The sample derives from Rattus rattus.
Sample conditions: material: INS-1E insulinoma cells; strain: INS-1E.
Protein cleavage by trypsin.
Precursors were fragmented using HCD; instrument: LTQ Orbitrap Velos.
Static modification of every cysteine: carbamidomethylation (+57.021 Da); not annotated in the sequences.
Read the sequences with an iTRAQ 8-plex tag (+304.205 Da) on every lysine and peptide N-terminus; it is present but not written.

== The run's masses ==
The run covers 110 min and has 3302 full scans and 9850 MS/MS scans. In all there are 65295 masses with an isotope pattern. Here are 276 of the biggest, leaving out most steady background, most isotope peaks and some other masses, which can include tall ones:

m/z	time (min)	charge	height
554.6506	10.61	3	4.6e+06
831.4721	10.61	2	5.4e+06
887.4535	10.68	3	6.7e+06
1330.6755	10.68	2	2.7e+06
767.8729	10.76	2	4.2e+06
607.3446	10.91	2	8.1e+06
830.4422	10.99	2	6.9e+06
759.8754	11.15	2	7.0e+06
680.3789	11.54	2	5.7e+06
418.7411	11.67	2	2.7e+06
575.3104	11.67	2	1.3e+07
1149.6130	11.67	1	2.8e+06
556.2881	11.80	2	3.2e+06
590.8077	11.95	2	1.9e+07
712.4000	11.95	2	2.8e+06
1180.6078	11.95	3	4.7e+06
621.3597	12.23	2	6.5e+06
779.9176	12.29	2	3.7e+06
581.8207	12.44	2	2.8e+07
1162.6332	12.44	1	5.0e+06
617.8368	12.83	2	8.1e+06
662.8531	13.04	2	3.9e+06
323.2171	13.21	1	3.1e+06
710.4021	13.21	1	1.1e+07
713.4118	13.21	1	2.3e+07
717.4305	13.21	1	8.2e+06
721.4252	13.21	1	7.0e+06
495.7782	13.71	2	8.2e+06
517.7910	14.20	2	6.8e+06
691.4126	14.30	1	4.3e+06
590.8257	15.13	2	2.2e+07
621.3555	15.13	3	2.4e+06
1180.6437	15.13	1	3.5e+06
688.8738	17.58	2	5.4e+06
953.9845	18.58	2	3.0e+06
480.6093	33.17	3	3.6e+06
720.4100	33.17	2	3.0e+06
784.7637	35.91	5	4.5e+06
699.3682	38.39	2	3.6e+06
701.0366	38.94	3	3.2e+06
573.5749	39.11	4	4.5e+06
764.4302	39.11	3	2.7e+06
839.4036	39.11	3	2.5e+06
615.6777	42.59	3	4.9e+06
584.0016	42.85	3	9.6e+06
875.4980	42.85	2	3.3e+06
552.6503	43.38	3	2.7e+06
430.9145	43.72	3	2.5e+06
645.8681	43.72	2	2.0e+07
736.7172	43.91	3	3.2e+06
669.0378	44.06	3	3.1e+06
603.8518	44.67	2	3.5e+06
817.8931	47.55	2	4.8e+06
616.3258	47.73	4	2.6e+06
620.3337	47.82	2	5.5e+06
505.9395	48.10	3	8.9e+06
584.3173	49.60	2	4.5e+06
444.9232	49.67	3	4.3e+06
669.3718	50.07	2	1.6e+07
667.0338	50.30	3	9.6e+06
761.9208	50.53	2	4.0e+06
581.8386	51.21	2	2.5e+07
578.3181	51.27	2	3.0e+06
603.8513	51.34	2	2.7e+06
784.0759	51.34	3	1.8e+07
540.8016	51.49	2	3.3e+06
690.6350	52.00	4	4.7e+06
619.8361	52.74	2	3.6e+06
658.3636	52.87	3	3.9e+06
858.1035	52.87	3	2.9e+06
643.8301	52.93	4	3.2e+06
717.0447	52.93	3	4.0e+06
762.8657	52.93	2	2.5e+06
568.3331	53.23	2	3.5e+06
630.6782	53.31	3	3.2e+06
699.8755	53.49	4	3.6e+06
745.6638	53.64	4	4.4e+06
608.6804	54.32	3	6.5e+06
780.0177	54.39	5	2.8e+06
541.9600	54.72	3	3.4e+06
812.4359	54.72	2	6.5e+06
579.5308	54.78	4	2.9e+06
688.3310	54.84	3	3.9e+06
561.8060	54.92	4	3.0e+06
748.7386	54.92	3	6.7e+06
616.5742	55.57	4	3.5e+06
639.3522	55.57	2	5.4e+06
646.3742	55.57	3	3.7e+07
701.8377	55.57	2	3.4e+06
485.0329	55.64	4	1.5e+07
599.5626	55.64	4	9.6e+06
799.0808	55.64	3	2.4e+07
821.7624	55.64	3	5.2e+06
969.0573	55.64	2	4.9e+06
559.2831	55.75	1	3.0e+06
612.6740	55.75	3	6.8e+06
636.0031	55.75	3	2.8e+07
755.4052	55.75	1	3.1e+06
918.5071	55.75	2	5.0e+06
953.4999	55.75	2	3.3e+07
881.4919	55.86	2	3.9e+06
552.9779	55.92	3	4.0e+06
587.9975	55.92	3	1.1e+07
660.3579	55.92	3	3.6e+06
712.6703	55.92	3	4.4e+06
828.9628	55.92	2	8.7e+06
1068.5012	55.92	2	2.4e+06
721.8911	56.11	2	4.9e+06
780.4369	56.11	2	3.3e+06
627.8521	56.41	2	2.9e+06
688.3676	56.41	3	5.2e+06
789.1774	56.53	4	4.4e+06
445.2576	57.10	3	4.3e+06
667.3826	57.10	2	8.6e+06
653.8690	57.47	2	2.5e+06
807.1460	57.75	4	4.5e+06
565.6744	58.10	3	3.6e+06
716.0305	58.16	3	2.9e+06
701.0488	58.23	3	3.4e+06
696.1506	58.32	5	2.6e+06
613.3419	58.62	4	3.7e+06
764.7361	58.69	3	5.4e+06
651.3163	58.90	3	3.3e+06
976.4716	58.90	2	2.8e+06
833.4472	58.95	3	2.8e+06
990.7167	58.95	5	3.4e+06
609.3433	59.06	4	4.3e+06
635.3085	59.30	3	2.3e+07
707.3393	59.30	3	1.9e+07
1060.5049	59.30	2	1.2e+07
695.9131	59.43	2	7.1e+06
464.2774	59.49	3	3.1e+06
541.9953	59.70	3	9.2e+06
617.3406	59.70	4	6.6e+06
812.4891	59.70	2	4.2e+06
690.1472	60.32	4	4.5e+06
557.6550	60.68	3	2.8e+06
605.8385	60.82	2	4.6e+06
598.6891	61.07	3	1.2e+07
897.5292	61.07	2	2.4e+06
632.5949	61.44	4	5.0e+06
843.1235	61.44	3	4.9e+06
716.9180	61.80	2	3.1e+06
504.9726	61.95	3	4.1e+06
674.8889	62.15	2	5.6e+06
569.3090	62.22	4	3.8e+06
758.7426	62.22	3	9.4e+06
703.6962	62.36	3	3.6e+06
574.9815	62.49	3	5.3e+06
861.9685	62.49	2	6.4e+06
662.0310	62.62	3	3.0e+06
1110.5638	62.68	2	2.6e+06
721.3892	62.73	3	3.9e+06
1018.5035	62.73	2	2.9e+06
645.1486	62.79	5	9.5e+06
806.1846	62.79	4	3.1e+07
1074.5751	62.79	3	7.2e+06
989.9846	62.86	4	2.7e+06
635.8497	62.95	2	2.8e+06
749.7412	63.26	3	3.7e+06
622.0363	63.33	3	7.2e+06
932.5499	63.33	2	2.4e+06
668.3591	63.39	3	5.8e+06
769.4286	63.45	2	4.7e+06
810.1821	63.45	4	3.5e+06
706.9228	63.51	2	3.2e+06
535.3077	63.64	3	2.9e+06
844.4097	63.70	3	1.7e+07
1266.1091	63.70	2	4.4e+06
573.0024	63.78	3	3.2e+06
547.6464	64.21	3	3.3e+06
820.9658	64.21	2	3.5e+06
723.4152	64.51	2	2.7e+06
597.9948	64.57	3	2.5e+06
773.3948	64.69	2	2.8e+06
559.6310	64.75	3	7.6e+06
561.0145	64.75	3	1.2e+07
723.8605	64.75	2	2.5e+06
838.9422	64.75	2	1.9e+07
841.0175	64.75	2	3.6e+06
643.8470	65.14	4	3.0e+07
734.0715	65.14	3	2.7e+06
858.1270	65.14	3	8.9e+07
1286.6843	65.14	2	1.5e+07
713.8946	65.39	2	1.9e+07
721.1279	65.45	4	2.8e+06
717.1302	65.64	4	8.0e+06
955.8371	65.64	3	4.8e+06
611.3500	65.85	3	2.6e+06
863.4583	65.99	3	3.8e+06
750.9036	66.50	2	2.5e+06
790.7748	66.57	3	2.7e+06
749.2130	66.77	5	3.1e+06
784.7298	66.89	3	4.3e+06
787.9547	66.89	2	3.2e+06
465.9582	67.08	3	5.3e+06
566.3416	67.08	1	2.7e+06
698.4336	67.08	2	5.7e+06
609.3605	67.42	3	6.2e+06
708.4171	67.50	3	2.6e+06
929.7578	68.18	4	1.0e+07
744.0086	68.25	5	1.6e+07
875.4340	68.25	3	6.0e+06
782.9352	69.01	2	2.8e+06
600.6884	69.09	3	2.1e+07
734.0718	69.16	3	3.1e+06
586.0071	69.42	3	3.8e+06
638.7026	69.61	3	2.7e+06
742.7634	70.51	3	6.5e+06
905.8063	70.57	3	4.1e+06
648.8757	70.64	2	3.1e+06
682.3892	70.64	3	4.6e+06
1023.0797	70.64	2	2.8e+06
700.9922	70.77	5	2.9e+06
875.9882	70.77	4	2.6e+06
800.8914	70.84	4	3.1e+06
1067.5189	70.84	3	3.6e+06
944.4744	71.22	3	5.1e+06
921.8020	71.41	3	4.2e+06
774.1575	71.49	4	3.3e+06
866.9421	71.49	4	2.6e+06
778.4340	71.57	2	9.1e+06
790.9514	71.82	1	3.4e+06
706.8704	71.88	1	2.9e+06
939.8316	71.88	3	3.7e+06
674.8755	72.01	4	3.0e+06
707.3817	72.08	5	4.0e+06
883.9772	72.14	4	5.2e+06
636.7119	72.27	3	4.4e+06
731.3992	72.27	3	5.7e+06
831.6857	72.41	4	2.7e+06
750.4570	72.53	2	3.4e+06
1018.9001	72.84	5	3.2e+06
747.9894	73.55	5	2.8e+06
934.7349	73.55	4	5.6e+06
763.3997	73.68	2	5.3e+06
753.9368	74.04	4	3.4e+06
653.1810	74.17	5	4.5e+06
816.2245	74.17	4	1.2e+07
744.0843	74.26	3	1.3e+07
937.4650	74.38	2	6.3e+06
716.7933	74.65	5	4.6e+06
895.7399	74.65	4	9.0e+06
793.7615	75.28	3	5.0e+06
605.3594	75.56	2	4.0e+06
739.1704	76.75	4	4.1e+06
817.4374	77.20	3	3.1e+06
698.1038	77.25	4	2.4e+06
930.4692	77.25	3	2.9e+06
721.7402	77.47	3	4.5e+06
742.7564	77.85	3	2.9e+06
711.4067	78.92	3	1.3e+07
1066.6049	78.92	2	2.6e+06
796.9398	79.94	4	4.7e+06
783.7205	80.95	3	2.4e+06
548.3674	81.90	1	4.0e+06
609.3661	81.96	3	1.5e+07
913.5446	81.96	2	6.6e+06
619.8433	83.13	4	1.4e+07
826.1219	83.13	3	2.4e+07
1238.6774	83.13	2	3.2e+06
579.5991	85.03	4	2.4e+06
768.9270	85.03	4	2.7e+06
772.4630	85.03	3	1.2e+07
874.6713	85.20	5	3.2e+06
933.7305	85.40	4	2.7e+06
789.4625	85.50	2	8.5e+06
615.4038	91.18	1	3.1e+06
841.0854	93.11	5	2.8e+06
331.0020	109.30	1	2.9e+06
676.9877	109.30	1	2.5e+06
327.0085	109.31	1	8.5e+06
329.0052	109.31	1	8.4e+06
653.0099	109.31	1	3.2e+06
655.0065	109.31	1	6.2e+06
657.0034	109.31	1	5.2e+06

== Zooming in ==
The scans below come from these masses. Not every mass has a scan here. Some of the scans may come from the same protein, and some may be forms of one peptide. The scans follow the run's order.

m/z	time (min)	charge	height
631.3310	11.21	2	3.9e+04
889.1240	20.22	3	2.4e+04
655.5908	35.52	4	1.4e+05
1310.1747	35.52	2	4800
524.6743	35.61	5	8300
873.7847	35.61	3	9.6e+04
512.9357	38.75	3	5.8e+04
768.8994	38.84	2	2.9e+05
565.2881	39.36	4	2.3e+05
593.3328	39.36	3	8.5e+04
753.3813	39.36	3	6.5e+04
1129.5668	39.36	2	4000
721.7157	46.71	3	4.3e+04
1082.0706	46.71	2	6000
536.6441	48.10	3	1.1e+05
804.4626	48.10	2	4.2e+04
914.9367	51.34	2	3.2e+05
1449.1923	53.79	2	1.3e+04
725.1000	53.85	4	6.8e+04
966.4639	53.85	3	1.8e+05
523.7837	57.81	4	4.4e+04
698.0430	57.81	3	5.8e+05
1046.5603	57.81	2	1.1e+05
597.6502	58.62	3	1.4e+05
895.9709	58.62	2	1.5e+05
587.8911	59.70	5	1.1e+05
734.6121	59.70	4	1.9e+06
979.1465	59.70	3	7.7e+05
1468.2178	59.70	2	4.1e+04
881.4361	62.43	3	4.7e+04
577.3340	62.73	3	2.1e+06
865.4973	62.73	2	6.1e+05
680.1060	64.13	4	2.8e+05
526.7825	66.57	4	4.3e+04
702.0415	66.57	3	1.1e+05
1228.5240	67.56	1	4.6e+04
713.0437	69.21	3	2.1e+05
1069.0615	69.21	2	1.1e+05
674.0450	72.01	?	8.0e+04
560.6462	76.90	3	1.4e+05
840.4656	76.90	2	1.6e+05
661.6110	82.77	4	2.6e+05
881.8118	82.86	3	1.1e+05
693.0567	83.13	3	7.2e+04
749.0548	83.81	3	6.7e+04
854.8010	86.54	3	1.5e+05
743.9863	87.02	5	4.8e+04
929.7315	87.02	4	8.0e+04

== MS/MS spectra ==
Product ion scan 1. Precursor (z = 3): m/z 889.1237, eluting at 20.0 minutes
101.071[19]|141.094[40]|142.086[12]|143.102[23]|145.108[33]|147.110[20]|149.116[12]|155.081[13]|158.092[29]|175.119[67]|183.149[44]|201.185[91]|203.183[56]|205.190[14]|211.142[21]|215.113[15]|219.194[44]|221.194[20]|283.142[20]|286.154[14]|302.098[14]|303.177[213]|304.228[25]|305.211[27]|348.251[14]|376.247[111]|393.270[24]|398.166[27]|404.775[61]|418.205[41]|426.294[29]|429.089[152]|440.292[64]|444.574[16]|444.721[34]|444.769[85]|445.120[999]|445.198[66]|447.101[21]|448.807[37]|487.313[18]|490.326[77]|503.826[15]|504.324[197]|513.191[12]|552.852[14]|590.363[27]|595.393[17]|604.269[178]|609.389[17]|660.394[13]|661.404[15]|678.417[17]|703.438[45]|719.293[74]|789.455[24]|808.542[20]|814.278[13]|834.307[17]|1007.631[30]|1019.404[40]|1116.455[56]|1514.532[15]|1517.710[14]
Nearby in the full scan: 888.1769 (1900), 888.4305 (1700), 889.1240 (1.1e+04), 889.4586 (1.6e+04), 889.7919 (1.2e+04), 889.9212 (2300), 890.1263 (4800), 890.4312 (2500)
Assigned peaks: Q immonium = 101.071, y1-17 = 158.092, y1 = 175.119, y2-17 = 215.113, PGQ internal = 283.142, y3-17 = 286.154, DGE internal = 302.098, y3 = 303.177, cleaved tag = 305.211, a1 = 348.251, b1 = 376.247, PGQD internal = 398.166, b2^2 = 404.775, y4 = 418.205, b3^2 = 440.292, b4^2 = 504.324, PGQDD internal = 513.191, b5^2 = 552.852, y6 = 604.269, b6^2 = 609.389, y7 = 719.293, b2 = 808.542, y8 = 834.307, b4 = 1007.631, y10 = 1019.404, y11 = 1116.455
ID: AKAQPLSSGTPGQDDGEDAGR 0.99
From: Homeobox protein cut-like 1 (Cux1, P53565, Rattus norvegicus)

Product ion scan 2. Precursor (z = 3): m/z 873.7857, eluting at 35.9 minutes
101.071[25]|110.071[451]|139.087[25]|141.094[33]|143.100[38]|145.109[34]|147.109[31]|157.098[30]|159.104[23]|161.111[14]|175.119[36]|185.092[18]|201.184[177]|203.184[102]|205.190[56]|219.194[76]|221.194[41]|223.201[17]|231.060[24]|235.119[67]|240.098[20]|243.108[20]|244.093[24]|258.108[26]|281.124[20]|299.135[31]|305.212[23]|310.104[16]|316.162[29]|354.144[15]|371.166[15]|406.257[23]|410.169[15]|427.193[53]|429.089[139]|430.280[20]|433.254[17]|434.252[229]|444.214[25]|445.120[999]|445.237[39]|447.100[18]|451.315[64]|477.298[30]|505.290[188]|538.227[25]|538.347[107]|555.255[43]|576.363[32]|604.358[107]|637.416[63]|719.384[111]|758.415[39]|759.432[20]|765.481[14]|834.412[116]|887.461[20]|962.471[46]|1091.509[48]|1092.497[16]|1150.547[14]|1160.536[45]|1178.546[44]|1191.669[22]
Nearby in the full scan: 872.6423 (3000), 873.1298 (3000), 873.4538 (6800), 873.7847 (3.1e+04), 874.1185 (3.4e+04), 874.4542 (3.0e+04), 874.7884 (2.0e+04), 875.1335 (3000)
Assigned peaks: Q immonium = 101.071, H immonium = 110.071, PSN-18 internal = 281.124, PSN internal = 299.135, cleaved tag = 305.212, NQQ internal = 371.166, a1 = 406.257, PSNQ internal = 427.193, b1 = 434.252, y1 = 451.315, a2 = 477.298, b2 = 505.290, y2 = 538.347, PSNQQ internal = 555.255, a3 = 576.363, b3 = 604.358, y3 = 637.416, b4 = 719.384, y4 = 765.481, b5 = 834.412, b6 = 962.471, b7 = 1091.509, b7 13C = 1092.497, a8 = 1150.547, b8-18 = 1160.536, b8 = 1178.546, y8 = 1191.669
ID: EAVDDQESLHPSNQQVSK 0.99
From: Secretogranin-1 (Chgb, O35314, Rattus norvegicus)

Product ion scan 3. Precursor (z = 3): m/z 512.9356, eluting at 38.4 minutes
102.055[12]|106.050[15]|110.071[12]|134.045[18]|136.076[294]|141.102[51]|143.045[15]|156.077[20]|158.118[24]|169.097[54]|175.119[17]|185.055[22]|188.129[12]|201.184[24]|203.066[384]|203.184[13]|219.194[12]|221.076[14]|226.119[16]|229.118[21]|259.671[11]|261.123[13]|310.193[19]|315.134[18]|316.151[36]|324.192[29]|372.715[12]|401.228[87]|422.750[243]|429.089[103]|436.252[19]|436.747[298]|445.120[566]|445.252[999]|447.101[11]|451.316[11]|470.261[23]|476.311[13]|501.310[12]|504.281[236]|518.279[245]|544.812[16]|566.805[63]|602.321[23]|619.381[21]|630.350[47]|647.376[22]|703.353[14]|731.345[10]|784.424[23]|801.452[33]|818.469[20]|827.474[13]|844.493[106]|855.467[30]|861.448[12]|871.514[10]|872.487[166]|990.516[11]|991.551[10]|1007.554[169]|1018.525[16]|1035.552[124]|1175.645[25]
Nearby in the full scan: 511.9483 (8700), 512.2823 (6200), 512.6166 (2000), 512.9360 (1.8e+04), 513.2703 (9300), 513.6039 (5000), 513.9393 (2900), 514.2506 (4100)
Assigned peaks: E immonium = 102.055, y1 = 106.050, Y immonium = 136.076, y2-18 = 203.066, y2 = 221.076, PGA internal = 226.119, b2^2 = 259.671, y3-18 = 316.151, b3^2 = 324.192, b4^2 = 372.715, b5^2 = 401.228, b6^2 = 436.747, b2-17 = 501.310, b7^2 = 518.279, b8^2 = 566.805, b9^2 = 602.321, a3 = 619.381, b3-17 = 630.350, b3 = 647.376, b5-17 = 784.424, b5 = 801.452, a6 = 844.493, b6-17 = 855.467, b6 = 872.487, a7 = 1007.554, b7-17 = 1018.525, b7 = 1035.552
ID: GREPGAYPALDS 0.99
From: Secretogranin-1 (Chgb, O35314, Rattus norvegicus)

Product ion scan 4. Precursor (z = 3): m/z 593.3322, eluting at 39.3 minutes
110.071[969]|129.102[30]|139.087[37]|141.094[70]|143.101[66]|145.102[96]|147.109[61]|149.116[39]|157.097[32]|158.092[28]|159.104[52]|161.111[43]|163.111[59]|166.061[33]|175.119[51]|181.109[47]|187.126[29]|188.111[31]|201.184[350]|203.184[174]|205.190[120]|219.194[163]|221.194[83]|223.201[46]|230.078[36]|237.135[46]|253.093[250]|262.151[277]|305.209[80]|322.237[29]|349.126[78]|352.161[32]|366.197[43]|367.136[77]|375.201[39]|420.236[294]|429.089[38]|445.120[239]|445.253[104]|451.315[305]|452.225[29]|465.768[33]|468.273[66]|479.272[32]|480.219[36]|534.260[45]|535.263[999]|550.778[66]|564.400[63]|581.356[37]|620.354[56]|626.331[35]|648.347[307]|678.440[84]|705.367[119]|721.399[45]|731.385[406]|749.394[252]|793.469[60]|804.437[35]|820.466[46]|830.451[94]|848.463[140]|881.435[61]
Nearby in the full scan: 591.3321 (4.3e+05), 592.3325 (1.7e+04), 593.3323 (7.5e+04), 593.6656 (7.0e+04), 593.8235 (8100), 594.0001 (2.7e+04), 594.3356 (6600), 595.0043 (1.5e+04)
Assigned peaks: H immonium = 110.071, DN internal = 230.078, VH internal = 237.135, HD internal = 253.093, cleaved tag = 305.209, VHD internal = 352.161, HDN internal = 367.136, b1 = 420.236, y1 = 451.315, y5^2 = 465.768, HDNI internal = 480.219, b2 = 535.263, b7^2 = 550.778, y2 = 564.400, a3 = 620.354, b3 = 648.347, y3 = 678.440, a4 = 721.399, b4-18 = 731.385, b4 = 749.394, y4 = 793.469, a5 = 820.466, b5-18 = 830.451, b5 = 848.463
ID: DDITVHDNIK 0.99
From: Mannosidase, endo-alpha-like (Maneal, F1M1G2, Rattus norvegicus)

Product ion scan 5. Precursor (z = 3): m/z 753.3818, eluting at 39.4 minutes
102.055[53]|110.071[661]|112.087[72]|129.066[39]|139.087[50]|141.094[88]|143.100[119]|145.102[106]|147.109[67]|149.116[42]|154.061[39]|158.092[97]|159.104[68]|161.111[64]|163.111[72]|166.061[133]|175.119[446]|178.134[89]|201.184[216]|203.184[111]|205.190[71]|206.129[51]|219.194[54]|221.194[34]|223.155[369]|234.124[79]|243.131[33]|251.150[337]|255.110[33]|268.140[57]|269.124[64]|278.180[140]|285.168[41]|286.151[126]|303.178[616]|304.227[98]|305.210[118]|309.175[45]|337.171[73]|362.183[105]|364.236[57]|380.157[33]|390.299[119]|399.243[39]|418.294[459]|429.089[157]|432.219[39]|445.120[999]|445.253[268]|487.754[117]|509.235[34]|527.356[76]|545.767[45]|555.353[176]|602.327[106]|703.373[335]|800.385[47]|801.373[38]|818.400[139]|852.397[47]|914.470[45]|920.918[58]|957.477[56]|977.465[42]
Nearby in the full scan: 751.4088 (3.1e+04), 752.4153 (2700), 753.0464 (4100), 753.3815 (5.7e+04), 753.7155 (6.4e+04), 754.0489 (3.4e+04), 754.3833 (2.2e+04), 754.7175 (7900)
Assigned peaks: E immonium = 102.055, H immonium = 110.071, R-17 immonium = 112.087, y1-17 = 158.092, y1 = 175.119, HI-28 internal = 223.155, IE internal = 243.131, HI internal = 251.150, b2^2 = 278.180, y2-18 = 285.168, y2-17 = 286.151, y2 = 303.178, cleaved tag = 305.210, a1 = 390.299, b4^2 = 399.243, b1 = 418.294, y3 = 432.219, y8^2 = 487.754, HIEE internal = 509.235, a2 = 527.356, b2 = 555.353, y5 = 602.327, y6 = 703.373, y7-18 = 800.385, y7-17 = 801.373, y7 = 818.400, y14^2 = 852.397, y15^2 = 920.918, y8-17 = 957.477
ID: IHIEENEDRDTGLEQR 0.99
From: Tetratricopeptide repeat protein 17 (Ttc17, B5DEL3, Rattus norvegicus)

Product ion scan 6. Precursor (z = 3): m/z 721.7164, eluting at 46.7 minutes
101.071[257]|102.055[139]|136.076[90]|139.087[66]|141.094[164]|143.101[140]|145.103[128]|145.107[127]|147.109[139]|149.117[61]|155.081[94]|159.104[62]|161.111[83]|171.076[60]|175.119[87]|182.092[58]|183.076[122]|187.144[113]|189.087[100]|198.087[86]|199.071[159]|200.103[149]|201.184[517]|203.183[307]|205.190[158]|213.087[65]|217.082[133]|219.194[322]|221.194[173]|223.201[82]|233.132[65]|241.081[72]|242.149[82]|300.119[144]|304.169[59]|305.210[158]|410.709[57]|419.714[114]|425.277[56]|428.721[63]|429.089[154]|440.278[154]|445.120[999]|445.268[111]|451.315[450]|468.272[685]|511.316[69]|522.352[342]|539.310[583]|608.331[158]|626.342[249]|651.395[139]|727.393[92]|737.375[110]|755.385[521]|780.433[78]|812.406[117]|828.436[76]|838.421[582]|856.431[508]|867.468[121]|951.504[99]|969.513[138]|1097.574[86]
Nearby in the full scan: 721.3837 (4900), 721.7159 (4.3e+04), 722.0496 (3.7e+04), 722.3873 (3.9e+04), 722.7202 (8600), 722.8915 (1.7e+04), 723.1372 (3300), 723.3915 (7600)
Assigned peaks: Q immonium = 101.071, E immonium = 102.055, Y immonium = 136.076, SE-28 internal = 189.087, SE-18 internal = 199.071, QA internal = 200.103, SE internal = 217.082, LQ internal = 242.149, cleaved tag = 305.210, a1 = 440.278, y1 = 451.315, b1 = 468.272, a2 = 511.316, y2 = 522.352, b2 = 539.310, b3-18 = 608.331, b3 = 626.342, y3 = 651.395, a4 = 727.393, b4-18 = 737.375, b4 = 755.385, y4 = 780.433, a5 = 828.436, b5-18 = 838.421, b5 = 856.431, y5 = 867.468, b6-18 = 951.504, b6 = 969.513, b7 = 1097.574
ID: YASETLQAQSEEAK 0.99
From: Pre-mRNA-splicing factor ISY1 homolog (Isy1, Q6AYB3, Rattus norvegicus)

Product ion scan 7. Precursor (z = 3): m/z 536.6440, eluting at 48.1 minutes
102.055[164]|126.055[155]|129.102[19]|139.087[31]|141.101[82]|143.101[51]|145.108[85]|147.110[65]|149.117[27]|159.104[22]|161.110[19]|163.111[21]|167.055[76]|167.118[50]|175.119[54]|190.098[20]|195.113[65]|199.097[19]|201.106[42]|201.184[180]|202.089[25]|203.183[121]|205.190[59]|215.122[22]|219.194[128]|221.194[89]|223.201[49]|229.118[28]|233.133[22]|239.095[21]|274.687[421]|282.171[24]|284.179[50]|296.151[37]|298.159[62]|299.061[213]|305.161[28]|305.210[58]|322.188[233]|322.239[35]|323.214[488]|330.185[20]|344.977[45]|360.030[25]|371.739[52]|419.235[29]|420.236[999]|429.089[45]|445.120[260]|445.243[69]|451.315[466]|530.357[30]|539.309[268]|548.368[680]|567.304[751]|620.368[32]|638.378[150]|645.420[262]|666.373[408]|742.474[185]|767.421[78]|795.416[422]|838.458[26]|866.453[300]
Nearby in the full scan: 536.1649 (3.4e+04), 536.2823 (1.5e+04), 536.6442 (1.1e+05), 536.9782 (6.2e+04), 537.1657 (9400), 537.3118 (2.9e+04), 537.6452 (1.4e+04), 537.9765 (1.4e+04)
Assigned peaks: E immonium = 102.055, PP-28 internal = 167.118, PP internal = 195.113, VE internal = 229.118, y2^2 = 274.687, cleaved tag = 305.210, y3^2 = 323.214, y4^2 = 371.739, b1 = 420.236, y1 = 451.315, y2-18 = 530.357, a2 = 539.309, y2 = 548.368, b2 = 567.304, a3 = 638.378, y3 = 645.420, b3 = 666.373, y4 = 742.474, a4 = 767.421, b4 = 795.416, a5 = 838.458, b5 = 866.453
ID: DFVEAPPPK 0.99
From: La ribonucleoprotein 1, translational regulator (Larp1, A0A8I6GJC3, Rattus norvegicus)

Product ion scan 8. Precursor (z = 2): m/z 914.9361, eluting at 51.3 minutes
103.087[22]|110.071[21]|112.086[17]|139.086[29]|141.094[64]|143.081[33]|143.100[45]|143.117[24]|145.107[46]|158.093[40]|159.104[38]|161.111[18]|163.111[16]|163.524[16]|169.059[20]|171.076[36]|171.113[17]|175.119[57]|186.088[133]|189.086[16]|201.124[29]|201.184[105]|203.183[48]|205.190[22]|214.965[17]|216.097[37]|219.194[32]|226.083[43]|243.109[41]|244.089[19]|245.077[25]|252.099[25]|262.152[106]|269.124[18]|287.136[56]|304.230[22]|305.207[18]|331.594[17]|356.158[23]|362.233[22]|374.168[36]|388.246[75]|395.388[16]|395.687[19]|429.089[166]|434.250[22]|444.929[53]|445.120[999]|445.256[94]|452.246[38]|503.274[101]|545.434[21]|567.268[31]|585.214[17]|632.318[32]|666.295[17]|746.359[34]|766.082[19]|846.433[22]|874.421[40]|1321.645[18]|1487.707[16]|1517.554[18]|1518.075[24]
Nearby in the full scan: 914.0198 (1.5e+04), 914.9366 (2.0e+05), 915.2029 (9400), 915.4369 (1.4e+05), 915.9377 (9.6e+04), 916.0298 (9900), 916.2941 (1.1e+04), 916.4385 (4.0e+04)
Assigned peaks: none made
ID: unassigned

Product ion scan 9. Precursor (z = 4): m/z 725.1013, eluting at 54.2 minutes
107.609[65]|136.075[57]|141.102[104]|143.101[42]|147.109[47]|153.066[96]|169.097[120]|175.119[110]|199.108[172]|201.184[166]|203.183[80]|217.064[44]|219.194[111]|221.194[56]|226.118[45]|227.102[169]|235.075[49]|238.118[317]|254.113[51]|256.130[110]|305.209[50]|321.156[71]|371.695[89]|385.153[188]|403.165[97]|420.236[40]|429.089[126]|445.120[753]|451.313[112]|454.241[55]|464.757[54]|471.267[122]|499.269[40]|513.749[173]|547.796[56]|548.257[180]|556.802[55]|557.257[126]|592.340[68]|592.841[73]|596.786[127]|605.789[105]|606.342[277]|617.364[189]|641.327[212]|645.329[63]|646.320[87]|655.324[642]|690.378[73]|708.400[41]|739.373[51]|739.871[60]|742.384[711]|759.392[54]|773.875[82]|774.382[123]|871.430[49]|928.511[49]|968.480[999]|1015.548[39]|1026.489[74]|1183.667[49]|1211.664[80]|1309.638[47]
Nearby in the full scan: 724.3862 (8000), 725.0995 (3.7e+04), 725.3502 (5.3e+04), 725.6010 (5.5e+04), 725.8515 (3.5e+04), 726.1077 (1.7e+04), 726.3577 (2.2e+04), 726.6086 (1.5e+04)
Assigned peaks: PA-28 internal = 141.102, PA internal = 169.097, y1 = 175.119, PE-28 internal = 199.108, SM[Oxidation]-18 internal = 217.064, PGA internal = 226.118, PE internal = 227.102, SM[Oxidation] internal = 235.075, PAS-18 internal = 238.118, PAS internal = 256.130, cleaved tag = 305.209, y8^2 = 371.695, PASM[Oxidation] internal = 403.165, y5-17 = 454.241, b6-98^2 = 464.757, y5 = 471.267, b6^2 = 513.749, b7-18^2 = 548.257, b8-98^2 = 556.802, b7^2 = 557.257, b8-18^2 = 596.786, b8^2 = 605.789, b9-98^2 = 606.342, b3-98 = 617.364, y7 = 645.329, b9-18^2 = 646.320, b9^2 = 655.324, b11-98^2 = 690.378, b11^2 = 739.373, b11^2 13C = 739.871, y8 = 742.384, b12-18^2 = 773.875, b12-17^2 = 774.382, y9 = 871.430, b6-98 = 928.511, y10 = 968.480, b7-98 = 1015.548, b6 = 1026.489, b9-98 = 1211.664, b9 = 1309.638
ID: SRS[Phospho]PVDSPVPASM[Oxidation]FAPEPSSPGAAR 0.85; alternatively S[Phospho]RSPVDSPVPASM[Oxidation]FAPEPSSPGAAR 0.10
From: GTP-binding protein 1 (Gtpbp1, D2XV59, Rattus norvegicus)

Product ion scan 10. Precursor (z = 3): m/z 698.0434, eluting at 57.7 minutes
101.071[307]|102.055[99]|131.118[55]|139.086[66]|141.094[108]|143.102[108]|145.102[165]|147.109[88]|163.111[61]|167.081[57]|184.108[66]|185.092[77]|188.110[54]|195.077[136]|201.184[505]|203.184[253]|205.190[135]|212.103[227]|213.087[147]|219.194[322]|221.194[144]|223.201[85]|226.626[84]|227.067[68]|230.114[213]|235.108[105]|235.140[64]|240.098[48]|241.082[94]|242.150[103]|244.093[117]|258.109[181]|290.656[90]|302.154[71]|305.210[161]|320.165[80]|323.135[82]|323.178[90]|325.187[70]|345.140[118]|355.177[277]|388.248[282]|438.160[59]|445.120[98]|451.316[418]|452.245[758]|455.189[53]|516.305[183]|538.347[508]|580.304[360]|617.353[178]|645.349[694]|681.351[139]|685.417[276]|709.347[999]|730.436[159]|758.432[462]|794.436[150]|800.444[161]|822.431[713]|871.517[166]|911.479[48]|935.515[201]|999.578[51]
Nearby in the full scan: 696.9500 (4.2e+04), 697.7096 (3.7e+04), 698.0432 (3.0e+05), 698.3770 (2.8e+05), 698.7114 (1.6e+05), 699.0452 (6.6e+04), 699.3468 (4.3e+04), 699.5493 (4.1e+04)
Assigned peaks: Q immonium = 101.071, E immonium = 102.055, cleaved tag = 305.210, TQD internal = 345.140, y1 = 451.316, b1 = 452.245, b2-64 = 516.305, y2 = 538.347, b2 = 580.304, b3-64 = 645.349, a3 = 681.351, y3 = 685.417, b3 = 709.347, b4-64 = 758.432, a4 = 794.436, y4 = 800.444, b4 = 822.431, b5-64 = 871.517, y5-17 = 911.479, b5 = 935.515, b6-64 = 999.578
ID: M[Oxidation]QELLQTQDFSK 0.99
From: EH domain-containing protein 1 (Ehd1, Q641Z6, Rattus norvegicus)

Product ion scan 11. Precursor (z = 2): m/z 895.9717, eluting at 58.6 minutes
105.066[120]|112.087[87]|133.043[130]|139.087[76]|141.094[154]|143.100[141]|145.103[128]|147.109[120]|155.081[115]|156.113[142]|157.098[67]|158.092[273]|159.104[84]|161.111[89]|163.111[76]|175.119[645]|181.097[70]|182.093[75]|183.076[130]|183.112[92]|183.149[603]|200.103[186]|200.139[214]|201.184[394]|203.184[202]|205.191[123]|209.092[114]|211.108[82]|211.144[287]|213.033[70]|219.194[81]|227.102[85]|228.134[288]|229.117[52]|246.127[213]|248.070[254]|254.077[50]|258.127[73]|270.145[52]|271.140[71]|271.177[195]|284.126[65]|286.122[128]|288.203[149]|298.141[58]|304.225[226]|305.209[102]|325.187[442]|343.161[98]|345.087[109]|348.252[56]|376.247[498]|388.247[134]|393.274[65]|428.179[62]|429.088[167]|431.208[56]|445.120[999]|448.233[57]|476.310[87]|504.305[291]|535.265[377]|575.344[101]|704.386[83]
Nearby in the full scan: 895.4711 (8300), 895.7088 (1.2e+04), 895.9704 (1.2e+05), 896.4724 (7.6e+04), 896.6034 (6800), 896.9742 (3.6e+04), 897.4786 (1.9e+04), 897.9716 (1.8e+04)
Assigned peaks: R-17 immonium = 112.087, C(cam) immonium = 133.043, y1-17 = 158.092, y1 = 175.119, y2-17 = 271.177, y2 = 288.203, AEP internal = 298.141, cleaved tag = 305.209, PIN internal = 325.187, NLD internal = 343.161, a1 = 348.252, b1 = 376.247, y3-17 = 431.208, y3 = 448.233, a2 = 476.310, b2 = 504.305, y4 = 535.265, b3 = 575.344, b4 = 704.386
ID: AQAEPINLDSCLR 0.99
From: ubiquitinyl hydrolase 1 (Usp32, A0ABK0LXJ2, Rattus norvegicus)

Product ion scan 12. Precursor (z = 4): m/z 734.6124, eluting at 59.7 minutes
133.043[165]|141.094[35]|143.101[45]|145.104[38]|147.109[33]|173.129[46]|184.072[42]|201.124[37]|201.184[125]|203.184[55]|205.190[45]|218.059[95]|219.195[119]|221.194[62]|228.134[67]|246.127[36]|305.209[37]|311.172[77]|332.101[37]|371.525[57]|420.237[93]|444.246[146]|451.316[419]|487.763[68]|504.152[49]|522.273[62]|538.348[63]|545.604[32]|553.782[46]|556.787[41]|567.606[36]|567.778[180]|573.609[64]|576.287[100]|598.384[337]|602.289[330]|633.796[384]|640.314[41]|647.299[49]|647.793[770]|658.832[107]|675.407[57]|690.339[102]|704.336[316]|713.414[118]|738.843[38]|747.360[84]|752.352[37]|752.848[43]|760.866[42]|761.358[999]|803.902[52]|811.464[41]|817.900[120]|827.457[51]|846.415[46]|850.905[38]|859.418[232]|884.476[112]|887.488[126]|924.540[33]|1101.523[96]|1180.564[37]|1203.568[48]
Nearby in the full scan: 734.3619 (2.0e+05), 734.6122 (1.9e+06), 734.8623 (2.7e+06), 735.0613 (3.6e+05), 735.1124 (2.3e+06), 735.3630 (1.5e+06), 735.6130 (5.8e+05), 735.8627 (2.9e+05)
Assigned peaks: C(cam) immonium = 133.043, TV-28 internal = 173.129, TV internal = 201.124, GC internal = 218.059, IN internal = 228.134, cleaved tag = 305.209, CGN internal = 332.101, b1 = 420.237, b5^2 = 444.246, y1 = 451.316, b6^2 = 487.763, b7^2 = 567.778, y2 = 598.384, b8^2 = 647.793, b3 = 675.407, b9^2 = 704.336, y3 = 713.414, b10-18^2 = 752.352, b10-17^2 = 752.848, b10^2 = 761.358, b11^2 = 817.900, y4 = 827.457, b12-18^2 = 859.418, y5 = 884.476, b5 = 887.488, y7 = 1101.523, y18^2 = 1180.564
ID: DRVPDSCCINITVGCGNDFK 0.99
From: CD63 antigen (Cd63, P28648, Rattus norvegicus)

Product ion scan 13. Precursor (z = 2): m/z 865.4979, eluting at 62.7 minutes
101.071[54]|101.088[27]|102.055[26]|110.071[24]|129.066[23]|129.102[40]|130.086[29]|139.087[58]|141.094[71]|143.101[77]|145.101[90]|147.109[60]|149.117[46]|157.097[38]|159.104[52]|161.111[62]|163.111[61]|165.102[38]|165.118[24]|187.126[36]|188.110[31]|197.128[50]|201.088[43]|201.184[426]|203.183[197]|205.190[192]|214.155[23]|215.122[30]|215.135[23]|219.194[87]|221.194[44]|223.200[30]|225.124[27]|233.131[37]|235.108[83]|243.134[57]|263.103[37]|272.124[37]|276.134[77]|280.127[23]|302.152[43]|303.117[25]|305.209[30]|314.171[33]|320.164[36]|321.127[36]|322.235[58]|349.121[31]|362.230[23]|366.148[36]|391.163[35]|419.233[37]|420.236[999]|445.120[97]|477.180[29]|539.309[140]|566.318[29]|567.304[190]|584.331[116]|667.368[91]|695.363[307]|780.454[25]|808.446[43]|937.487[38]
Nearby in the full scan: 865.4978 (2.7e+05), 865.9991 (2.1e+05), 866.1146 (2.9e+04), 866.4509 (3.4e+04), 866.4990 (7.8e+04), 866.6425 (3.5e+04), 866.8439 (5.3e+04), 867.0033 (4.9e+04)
Assigned peaks: Q immonium = 101.071, E immonium = 102.055, EAA internal = 272.124, cleaved tag = 305.209, IEA internal = 314.171, b1 = 420.236, a2 = 539.309, b2 = 567.304, a3 = 667.368, b3 = 695.363, a4 = 780.454, b4 = 808.446, b5 = 937.487
ID: DFQIEAAISK 0.98
From: Very long-chain specific acyl-CoA dehydrogenase, mitochondrial (Acadvl, P45953, Rattus norvegicus)

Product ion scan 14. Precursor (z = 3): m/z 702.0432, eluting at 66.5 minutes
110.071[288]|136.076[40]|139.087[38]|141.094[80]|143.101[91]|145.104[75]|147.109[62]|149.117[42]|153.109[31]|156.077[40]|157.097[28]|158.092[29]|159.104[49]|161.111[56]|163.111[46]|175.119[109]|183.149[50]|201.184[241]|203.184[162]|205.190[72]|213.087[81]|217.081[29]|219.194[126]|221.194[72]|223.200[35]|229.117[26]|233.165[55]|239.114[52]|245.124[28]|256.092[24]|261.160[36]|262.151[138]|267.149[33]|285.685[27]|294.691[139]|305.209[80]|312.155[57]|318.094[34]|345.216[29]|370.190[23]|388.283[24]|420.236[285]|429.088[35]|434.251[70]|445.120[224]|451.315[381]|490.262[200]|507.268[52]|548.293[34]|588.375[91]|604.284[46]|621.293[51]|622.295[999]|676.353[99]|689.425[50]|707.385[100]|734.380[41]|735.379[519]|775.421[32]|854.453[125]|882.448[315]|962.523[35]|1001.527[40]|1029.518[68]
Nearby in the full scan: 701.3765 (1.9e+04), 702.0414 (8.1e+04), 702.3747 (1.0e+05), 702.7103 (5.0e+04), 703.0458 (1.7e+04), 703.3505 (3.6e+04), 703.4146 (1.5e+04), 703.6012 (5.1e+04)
Assigned peaks: H immonium = 110.071, TD internal = 217.081, DL internal = 229.117, LF-28 internal = 233.165, TH internal = 239.114, LF internal = 261.160, y2^2 = 294.691, cleaved tag = 305.209, y3^2 = 345.216, b1 = 420.236, y1 = 451.315, b2 = 507.268, y2 = 588.375, b3-18 = 604.284, b3 = 622.295, y3 = 689.425, a4 = 707.385, b4 = 735.379, a5 = 854.453, b5 = 882.448, y6 = 962.523, a6 = 1001.527, b6 = 1029.518
ID: DSDLFFLGTDTHK 0.99
From: HMG-box containing 4 (Hmgxb4, A0ABK0LC40, Rattus norvegicus)

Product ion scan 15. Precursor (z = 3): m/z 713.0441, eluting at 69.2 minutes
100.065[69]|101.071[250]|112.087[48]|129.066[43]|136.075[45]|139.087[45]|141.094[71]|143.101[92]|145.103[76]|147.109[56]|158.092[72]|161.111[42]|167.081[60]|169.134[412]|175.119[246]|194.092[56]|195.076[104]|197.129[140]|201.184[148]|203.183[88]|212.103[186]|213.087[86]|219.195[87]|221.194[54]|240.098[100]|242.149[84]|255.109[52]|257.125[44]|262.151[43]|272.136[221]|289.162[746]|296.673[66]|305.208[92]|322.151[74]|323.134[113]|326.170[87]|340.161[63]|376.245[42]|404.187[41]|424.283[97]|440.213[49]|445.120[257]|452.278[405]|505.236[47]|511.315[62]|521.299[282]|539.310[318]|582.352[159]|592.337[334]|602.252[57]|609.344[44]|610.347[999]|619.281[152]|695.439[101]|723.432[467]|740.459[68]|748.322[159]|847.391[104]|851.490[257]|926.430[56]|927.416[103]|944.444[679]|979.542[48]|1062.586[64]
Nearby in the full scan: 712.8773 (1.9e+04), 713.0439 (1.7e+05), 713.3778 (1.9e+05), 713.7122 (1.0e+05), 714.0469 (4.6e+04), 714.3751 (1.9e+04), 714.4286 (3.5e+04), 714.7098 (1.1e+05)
Assigned peaks: Q immonium = 101.071, R-17 immonium = 112.087, y1-17 = 158.092, PV-28 internal = 169.134, y1 = 175.119, PV internal = 197.129, LQ internal = 242.149, QQ internal = 257.125, y2-17 = 272.136, y2 = 289.162, cleaved tag = 305.208, PVE internal = 326.170, y3 = 404.187, a1 = 424.283, PVEN internal = 440.213, b1 = 452.278, y4 = 505.236, a2 = 511.315, b2-18 = 521.299, b2 = 539.310, a3 = 582.352, b3-18 = 592.337, y5-17 = 602.252, b3 = 610.347, y5 = 619.281, a4 = 695.439, b4 = 723.432, y6 = 748.322, y7 = 847.391, b5 = 851.490, y8-18 = 926.430, y8-17 = 927.416, y8 = 944.444, b6 = 979.542, b7-18 = 1062.586
ID: FSALQQTLPVENTDNR 0.99
From: Eukaryotic translation initiation factor 4 gamma 1 (Eif4g1, D3ZU13, Rattus norvegicus)

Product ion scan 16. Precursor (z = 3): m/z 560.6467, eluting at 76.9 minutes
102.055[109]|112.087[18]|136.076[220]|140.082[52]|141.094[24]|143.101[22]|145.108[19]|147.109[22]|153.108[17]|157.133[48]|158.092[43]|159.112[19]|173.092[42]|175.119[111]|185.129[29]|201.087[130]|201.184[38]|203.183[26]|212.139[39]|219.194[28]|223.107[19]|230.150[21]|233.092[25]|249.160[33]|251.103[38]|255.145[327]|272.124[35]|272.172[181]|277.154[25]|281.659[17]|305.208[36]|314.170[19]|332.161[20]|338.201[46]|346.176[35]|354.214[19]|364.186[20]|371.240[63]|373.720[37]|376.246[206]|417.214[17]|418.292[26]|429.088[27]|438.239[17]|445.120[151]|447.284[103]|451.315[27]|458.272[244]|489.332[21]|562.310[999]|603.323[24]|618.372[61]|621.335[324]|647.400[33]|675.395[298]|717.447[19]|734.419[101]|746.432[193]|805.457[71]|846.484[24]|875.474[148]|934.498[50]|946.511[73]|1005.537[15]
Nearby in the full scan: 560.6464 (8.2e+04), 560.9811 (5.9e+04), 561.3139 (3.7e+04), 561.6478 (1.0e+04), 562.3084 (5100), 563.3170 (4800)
Assigned peaks: E immonium = 102.055, R-17 immonium = 112.087, Y immonium = 136.076, IA-28 internal = 157.133, y1-17 = 158.092, AE-28 internal = 173.092, y1 = 175.119, IA internal = 185.129, AE internal = 201.087, YS-28 internal = 223.107, YS-18 internal = 233.092, LY-28 internal = 249.160, YS internal = 251.103, y2-17 = 255.145, AEA internal = 272.124, y2 = 272.172, LY internal = 277.154, cleaved tag = 305.208, IAE internal = 314.170, LYS-18 internal = 346.176, y3-17 = 354.214, LYS internal = 364.186, y3 = 371.240, b1 = 376.246, b2 = 447.284, y4 = 458.272, b3 = 562.310, y5-18 = 603.323, y5 = 621.335, a4 = 647.400, b4 = 675.395, y6 = 734.419, b5 = 746.432, y7 = 805.457, b6 = 875.474, y8 = 934.498, b7 = 946.511, y9 = 1005.537
ID: AADIAEALYSVPR 0.99
From: EBF transcription factor 3 (Ebf3, A0ABK0LDH6, Rattus norvegicus)

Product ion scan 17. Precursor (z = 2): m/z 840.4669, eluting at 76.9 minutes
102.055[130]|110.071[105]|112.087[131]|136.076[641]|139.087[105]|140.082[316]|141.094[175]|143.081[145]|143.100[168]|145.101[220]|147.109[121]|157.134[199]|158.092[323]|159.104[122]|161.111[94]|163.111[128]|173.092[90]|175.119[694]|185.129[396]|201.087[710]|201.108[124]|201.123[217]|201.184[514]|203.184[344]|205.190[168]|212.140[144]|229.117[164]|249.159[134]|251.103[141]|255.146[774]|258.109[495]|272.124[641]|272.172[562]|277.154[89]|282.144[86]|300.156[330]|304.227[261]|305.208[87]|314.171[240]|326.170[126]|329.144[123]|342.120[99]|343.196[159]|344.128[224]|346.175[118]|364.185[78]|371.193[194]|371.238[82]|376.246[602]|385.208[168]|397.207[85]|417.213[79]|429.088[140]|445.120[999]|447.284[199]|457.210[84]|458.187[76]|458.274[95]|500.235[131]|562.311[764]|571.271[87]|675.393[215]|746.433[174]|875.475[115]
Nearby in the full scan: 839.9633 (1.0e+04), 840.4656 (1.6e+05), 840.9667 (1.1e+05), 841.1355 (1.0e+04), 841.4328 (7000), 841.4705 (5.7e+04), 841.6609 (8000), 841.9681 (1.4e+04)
The same neutral mass as scan 16, in a different charge state and at about the same time. Shared peaks include scan 16's b3, b4, b5, b6, y1, y2, y3 and y4.
Assigned peaks: E immonium = 102.055, R-17 immonium = 112.087, Y immonium = 136.076, y1-17 = 158.092, y1 = 175.119, y2-17 = 255.146, AEA internal = 272.124, y2 = 272.172, ADI internal = 300.156, cleaved tag = 305.208, IAE internal = 314.171, LYS-18 internal = 346.175, LYS internal = 364.185, ADIA internal = 371.193, y3 = 371.238, b1 = 376.246, IAEA internal = 385.208, b2 = 447.284, y4 = 458.274, b3 = 562.311, b4 = 675.393, b5 = 746.433, b6 = 875.475
ID: AADIAEALYSVPR 0.99
From: EBF transcription factor 3 (Ebf3, A0ABK0LDH6, Rattus norvegicus)

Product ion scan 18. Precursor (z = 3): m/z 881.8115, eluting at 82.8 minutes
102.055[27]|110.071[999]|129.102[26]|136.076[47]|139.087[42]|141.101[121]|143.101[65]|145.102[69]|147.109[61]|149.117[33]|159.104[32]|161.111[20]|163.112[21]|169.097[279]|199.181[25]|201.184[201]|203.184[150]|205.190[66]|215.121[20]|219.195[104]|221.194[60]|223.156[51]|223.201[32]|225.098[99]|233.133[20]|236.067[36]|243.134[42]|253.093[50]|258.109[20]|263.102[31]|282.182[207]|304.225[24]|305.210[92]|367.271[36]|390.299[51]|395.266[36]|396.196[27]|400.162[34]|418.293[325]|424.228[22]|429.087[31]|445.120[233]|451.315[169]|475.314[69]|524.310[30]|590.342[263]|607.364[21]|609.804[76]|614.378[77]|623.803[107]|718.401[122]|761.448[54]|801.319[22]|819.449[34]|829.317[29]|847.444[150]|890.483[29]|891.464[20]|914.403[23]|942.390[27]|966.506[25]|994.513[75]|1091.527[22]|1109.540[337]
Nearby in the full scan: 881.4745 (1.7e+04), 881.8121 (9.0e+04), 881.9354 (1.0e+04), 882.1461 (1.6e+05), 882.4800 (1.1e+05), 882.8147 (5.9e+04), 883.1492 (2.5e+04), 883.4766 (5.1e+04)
Assigned peaks: E immonium = 102.055, H immonium = 110.071, Y immonium = 136.076, PA-28 internal = 141.101, PA internal = 169.097, DH-28 internal = 225.098, LE internal = 243.134, DH internal = 253.093, QE internal = 258.109, FD internal = 263.102, LPA internal = 282.182, cleaved tag = 305.210, a1 = 390.299, LPAL internal = 395.266, FDH internal = 400.162, b1 = 418.293, y1 = 451.315, b2 = 475.314, PALLE internal = 524.310, b3 = 590.342, y2 = 614.378, b8^2 = 623.803, b4 = 718.401, y3 = 761.448, a5 = 819.449, b5 = 847.444, y4 = 890.483, a6 = 966.506, b6 = 994.513, b7-18 = 1091.527, b7 = 1109.540
ID: IGDQEFDHLPALLEFYK 0.99
From: Crk-like protein (Crkl, Q5U2U2, Rattus norvegicus)

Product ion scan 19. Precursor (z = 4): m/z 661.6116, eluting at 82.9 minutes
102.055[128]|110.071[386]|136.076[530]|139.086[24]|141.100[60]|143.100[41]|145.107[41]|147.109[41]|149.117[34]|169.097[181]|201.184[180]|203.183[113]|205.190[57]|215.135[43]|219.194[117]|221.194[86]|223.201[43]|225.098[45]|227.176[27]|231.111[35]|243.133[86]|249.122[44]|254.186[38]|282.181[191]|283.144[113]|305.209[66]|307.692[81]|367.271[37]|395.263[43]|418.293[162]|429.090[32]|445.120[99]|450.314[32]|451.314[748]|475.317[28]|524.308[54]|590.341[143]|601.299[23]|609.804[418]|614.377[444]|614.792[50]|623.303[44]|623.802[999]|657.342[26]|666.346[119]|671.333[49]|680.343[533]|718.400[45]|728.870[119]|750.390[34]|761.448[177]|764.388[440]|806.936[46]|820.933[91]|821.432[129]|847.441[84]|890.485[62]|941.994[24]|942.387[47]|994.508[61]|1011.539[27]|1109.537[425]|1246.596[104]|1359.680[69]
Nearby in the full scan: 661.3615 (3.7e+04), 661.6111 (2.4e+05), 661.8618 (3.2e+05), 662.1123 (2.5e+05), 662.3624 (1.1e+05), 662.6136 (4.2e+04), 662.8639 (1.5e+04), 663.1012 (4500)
Same neutral mass as scan 18, at another charge and at about the same time. The peaks in common include scan 18's b5, b6, b7, b8^2, y1, y2, y3 and y4.
Assigned peaks: E immonium = 102.055, H immonium = 110.071, Y immonium = 136.076, PA-28 internal = 141.100, PA internal = 169.097, LE-28 internal = 215.135, LL internal = 227.176, LE internal = 243.133, LPA internal = 282.181, cleaved tag = 305.209, y2^2 = 307.692, LPAL internal = 395.263, b1 = 418.293, y1 = 451.314, b2 = 475.317, PALLE internal = 524.308, b3 = 590.341, y2 = 614.377, b8-18^2 = 614.792, b8^2 = 623.802, b9-18^2 = 671.333, b9^2 = 680.343, b4 = 718.400, b10^2 = 728.870, y3 = 761.448, b11^2 = 764.388, b12^2 = 820.933, b12^2 13C = 821.432, b5 = 847.441, y4 = 890.485, b14^2 = 941.994, b6 = 994.508, b7 = 1109.537, b8 = 1246.596, b9 = 1359.680
ID: IGDQEFDHLPALLEFYK 0.99
From: Crk-like protein (Crkl, Q5U2U2, Rattus norvegicus)

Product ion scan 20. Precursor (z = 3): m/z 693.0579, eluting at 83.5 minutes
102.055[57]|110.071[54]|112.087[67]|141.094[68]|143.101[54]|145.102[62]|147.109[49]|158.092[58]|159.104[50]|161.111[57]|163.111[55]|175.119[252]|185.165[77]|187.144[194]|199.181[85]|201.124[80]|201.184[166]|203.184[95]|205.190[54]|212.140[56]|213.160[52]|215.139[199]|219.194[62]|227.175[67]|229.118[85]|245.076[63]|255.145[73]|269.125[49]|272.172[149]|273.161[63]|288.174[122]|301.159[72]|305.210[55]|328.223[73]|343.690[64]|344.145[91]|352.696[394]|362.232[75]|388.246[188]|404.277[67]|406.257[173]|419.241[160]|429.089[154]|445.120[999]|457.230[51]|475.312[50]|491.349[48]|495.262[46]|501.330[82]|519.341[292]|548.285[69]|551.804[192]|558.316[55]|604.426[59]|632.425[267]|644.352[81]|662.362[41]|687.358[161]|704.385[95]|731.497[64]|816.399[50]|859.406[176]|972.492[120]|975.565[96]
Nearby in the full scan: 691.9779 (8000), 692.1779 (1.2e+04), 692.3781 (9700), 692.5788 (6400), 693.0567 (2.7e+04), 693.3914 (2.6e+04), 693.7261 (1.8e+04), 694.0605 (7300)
Assigned peaks: E immonium = 102.055, R-17 immonium = 112.087, y1-17 = 158.092, y1 = 175.119, LV-28 internal = 185.165, LL-28 internal = 199.181, VE-28 internal = 201.124, LV internal = 213.160, LL internal = 227.175, VE internal = 229.118, ED internal = 245.076, y2-17 = 255.145, y2 = 272.172, y4^2 = 288.174, cleaved tag = 305.210, y5-18^2 = 343.690, VED internal = 344.145, y5^2 = 352.696, b1 = 406.257, y3 = 419.241, LVED internal = 457.230, a2 = 491.349, y8^2 = 495.262, b2-18 = 501.330, b2 = 519.341, y9^2 = 551.804, y4-17 = 558.316, b3 = 632.425, y5 = 704.385, b4 = 731.497, y7-17 = 859.406, y8-17 = 972.492, b6 = 975.565
ID: TLLVEDILGDERFPR 0.99
From: cAMP and cAMP-inhibited cGMP 3',5'-cyclic phosphodiesterase 10A (Pde10a, Q9QYJ6, Rattus norvegicus)

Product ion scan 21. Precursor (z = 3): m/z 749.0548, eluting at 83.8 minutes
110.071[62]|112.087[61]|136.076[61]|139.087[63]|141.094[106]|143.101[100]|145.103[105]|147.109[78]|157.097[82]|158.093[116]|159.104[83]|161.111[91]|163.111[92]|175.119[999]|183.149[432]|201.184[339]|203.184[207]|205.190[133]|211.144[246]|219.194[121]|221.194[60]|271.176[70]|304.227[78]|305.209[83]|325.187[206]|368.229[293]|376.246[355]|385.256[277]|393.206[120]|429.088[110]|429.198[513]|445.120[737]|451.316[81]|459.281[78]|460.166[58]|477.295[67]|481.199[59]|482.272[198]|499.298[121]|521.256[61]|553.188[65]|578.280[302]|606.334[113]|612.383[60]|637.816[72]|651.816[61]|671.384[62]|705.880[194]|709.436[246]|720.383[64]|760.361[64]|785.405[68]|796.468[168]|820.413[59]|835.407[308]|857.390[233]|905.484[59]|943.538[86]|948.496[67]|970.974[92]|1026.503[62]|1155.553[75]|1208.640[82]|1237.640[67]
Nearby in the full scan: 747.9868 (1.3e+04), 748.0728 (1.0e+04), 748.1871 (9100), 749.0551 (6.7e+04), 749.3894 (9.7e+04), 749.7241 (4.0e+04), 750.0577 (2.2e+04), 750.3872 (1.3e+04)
Assigned peaks: none made
ID: no peptide assigned

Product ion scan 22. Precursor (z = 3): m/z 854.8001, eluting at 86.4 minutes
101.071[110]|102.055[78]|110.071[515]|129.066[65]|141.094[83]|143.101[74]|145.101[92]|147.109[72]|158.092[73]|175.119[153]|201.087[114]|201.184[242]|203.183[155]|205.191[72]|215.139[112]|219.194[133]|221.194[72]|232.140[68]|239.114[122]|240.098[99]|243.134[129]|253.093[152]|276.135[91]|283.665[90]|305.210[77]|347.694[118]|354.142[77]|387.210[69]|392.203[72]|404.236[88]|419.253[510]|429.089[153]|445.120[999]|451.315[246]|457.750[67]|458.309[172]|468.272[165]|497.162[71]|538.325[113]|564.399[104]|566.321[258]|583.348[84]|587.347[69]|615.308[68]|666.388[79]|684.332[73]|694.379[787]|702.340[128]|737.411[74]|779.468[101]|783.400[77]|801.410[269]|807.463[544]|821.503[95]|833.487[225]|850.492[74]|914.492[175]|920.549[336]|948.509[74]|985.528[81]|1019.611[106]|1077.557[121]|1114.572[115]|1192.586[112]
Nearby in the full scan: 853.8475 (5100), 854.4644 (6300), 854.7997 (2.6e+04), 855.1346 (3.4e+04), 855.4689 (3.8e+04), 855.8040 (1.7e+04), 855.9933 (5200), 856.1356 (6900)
Assigned peaks: Q immonium = 101.071, E immonium = 102.055, H immonium = 110.071, y1-17 = 158.092, y1 = 175.119, IT internal = 215.139, y2 = 232.140, TH internal = 239.114, EL internal = 243.134, HD internal = 253.093, FQ internal = 276.135, cleaved tag = 305.210, THD internal = 354.142, b1 = 419.253, y4 = 458.309, HDED internal = 497.162, a2 = 538.325, b2 = 566.321, y5 = 587.347, a3 = 666.388, b3 = 694.379, a4 = 779.468, b4 = 807.463, y7 = 833.487, b5 = 920.549, y8 = 948.509, b6 = 1019.611, y9 = 1077.557, y10 = 1192.586
ID: NFQLLVITHDEDFVELLGR 0.99
From: DNA repair protein RAD50 (Rad50, Q9JIL8, Rattus norvegicus)

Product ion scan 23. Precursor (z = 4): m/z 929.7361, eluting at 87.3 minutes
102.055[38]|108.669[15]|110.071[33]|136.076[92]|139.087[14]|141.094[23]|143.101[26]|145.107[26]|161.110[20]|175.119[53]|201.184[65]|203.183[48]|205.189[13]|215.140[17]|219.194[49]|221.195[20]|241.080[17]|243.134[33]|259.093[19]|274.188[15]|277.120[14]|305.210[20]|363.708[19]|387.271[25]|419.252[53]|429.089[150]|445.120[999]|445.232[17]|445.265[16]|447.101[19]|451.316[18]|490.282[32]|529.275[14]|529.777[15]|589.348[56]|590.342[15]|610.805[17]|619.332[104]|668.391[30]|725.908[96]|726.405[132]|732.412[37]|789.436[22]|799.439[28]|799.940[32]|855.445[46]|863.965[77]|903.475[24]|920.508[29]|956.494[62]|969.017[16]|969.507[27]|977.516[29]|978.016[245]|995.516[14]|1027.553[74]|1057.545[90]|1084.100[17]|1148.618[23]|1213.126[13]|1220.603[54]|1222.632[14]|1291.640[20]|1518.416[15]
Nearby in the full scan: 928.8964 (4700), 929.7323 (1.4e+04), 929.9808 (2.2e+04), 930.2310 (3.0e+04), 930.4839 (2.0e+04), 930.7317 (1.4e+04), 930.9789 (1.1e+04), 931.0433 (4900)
Assigned peaks: E immonium = 102.055, H immonium = 110.071, Y immonium = 136.076, y1 = 175.119, EI-28 internal = 215.140, EE-18 internal = 241.080, EI internal = 243.134, EE internal = 259.093, y2 = 274.188, FE internal = 277.120, cleaved tag = 305.210, y5^2 = 363.708, y3 = 387.271, b1 = 419.252, b2 = 490.282, y8^2 = 529.275, y8^2 13C = 529.777, y4 = 589.348, y4 13C = 590.342, y9^2 = 610.805, b3 = 619.332, b7^2 = 668.391, b8^2 = 725.908, y5 = 726.405, b4 = 732.412, b5 = 789.436, b9^2 = 799.439, b9^2 13C = 799.940, y6 = 855.445, b10^2 = 863.965, b6 = 903.475, b11^2 = 920.508, y7 = 956.494, b12-18^2 = 969.017, b12-17^2 = 969.507, b12^2 = 978.016, y16^2 = 995.516, b13^2 = 1027.553, y8 = 1057.545, b14^2 = 1084.100, b15^2 = 1148.618, b16^2 = 1213.126, y9 = 1220.603, y10 = 1291.640
ID: NAEIGNKDFELDVLEEAYTTEHW[Oxidation]LVR 0.85; alternatively another sequence or form 0.15
From: Dolichyl-diphosphooligosaccharide--protein glycosyltransferase subunit STT3A (Stt3a, A0A8I6AND0, Rattus norvegicus)

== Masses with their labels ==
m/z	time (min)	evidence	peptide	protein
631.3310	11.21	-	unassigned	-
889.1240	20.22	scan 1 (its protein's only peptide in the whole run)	AKAQPLSSGTPGQDDGEDAGR	Cux1 (rests on one peptide)
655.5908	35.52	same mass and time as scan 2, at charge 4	EAVDDQESLHPSNQQVSK	Chgb
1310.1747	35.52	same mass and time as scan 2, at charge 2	EAVDDQESLHPSNQQVSK	Chgb
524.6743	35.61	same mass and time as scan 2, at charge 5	EAVDDQESLHPSNQQVSK	Chgb
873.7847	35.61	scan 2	EAVDDQESLHPSNQQVSK	Chgb
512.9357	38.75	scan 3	GREPGAYPALDS	Chgb
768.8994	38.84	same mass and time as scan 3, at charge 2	GREPGAYPALDS	Chgb
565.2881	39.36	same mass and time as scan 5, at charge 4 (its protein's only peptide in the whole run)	IHIEENEDRDTGLEQR	Ttc17 (rests on one peptide)
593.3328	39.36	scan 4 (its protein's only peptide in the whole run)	DDITVHDNIK	Maneal (rests on one peptide)
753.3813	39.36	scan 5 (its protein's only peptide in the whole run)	IHIEENEDRDTGLEQR	Ttc17 (rests on one peptide)
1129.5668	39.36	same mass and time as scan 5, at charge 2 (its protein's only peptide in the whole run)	IHIEENEDRDTGLEQR	Ttc17 (rests on one peptide)
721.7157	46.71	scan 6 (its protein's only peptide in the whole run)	YASETLQAQSEEAK	Isy1 (rests on one peptide)
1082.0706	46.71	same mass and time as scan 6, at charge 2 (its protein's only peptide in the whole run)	YASETLQAQSEEAK	Isy1 (rests on one peptide)
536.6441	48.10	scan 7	DFVEAPPPK	Larp1
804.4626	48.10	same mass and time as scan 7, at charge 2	DFVEAPPPK	Larp1
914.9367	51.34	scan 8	unassigned	-
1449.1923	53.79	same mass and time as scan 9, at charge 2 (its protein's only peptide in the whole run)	SRS[Phospho]PVDSPVPASM[Oxidation]FAPEPSSPGAAR (site uncertain)	Gtpbp1 (rests on one peptide)
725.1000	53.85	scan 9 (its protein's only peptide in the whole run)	SRS[Phospho]PVDSPVPASM[Oxidation]FAPEPSSPGAAR (site uncertain)	Gtpbp1 (rests on one peptide)
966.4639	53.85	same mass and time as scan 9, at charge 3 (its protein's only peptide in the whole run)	SRS[Phospho]PVDSPVPASM[Oxidation]FAPEPSSPGAAR (site uncertain)	Gtpbp1 (rests on one peptide)
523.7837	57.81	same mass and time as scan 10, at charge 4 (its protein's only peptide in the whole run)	M[Oxidation]QELLQTQDFSK	Ehd1 (rests on one peptide)
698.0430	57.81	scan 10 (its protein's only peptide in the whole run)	M[Oxidation]QELLQTQDFSK	Ehd1 (rests on one peptide)
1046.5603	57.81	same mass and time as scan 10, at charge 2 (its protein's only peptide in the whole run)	M[Oxidation]QELLQTQDFSK	Ehd1 (rests on one peptide)
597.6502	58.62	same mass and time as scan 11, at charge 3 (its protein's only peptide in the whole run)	AQAEPINLDSCLR	Usp32 (rests on one peptide)
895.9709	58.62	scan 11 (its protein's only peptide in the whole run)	AQAEPINLDSCLR	Usp32 (rests on one peptide)
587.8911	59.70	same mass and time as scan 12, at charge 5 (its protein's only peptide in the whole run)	DRVPDSCCINITVGCGNDFK	Cd63 (rests on one peptide)
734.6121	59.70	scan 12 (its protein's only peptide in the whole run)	DRVPDSCCINITVGCGNDFK	Cd63 (rests on one peptide)
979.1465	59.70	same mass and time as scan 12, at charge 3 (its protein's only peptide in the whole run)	DRVPDSCCINITVGCGNDFK	Cd63 (rests on one peptide)
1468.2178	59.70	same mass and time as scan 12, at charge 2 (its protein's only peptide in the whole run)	DRVPDSCCINITVGCGNDFK	Cd63 (rests on one peptide)
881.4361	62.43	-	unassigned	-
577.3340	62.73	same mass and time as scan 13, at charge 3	DFQIEAAISK	Acadvl
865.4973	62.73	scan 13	DFQIEAAISK	Acadvl
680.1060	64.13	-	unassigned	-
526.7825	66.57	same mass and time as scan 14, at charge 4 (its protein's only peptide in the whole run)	DSDLFFLGTDTHK	Hmgxb4 (rests on one peptide)
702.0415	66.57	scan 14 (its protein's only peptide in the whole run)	DSDLFFLGTDTHK	Hmgxb4 (rests on one peptide)
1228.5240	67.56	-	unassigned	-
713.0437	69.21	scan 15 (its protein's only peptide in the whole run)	FSALQQTLPVENTDNR	Eif4g1 (rests on one peptide)
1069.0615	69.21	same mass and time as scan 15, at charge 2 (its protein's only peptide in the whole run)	FSALQQTLPVENTDNR	Eif4g1 (rests on one peptide)
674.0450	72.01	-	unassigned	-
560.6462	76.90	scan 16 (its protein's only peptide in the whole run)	AADIAEALYSVPR	Ebf3 (rests on one peptide)
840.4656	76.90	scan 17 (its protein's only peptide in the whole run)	AADIAEALYSVPR	Ebf3 (rests on one peptide)
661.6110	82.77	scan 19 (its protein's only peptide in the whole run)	IGDQEFDHLPALLEFYK	Crkl (rests on one peptide)
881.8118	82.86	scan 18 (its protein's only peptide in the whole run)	IGDQEFDHLPALLEFYK	Crkl (rests on one peptide)
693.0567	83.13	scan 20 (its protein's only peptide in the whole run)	TLLVEDILGDERFPR	Pde10a (rests on one peptide)
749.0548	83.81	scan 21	unassigned	-
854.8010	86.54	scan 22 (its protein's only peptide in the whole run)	NFQLLVITHDEDFVELLGR	Rad50 (rests on one peptide)
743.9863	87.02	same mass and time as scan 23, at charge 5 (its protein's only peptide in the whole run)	NAEIGNKDFELDVLEEAYTTEHW[Oxidation]LVR	Stt3a (rests on one peptide)
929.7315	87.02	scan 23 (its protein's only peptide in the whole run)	NAEIGNKDFELDVLEEAYTTEHW[Oxidation]LVR	Stt3a (rests on one peptide)

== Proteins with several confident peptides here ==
- Scans 2 and 3: 2 peptides of Secretogranin-1 (Chgb, O35314, Rattus norvegicus). These scans cover residues 131-148 and 418-429 of its 675 residues.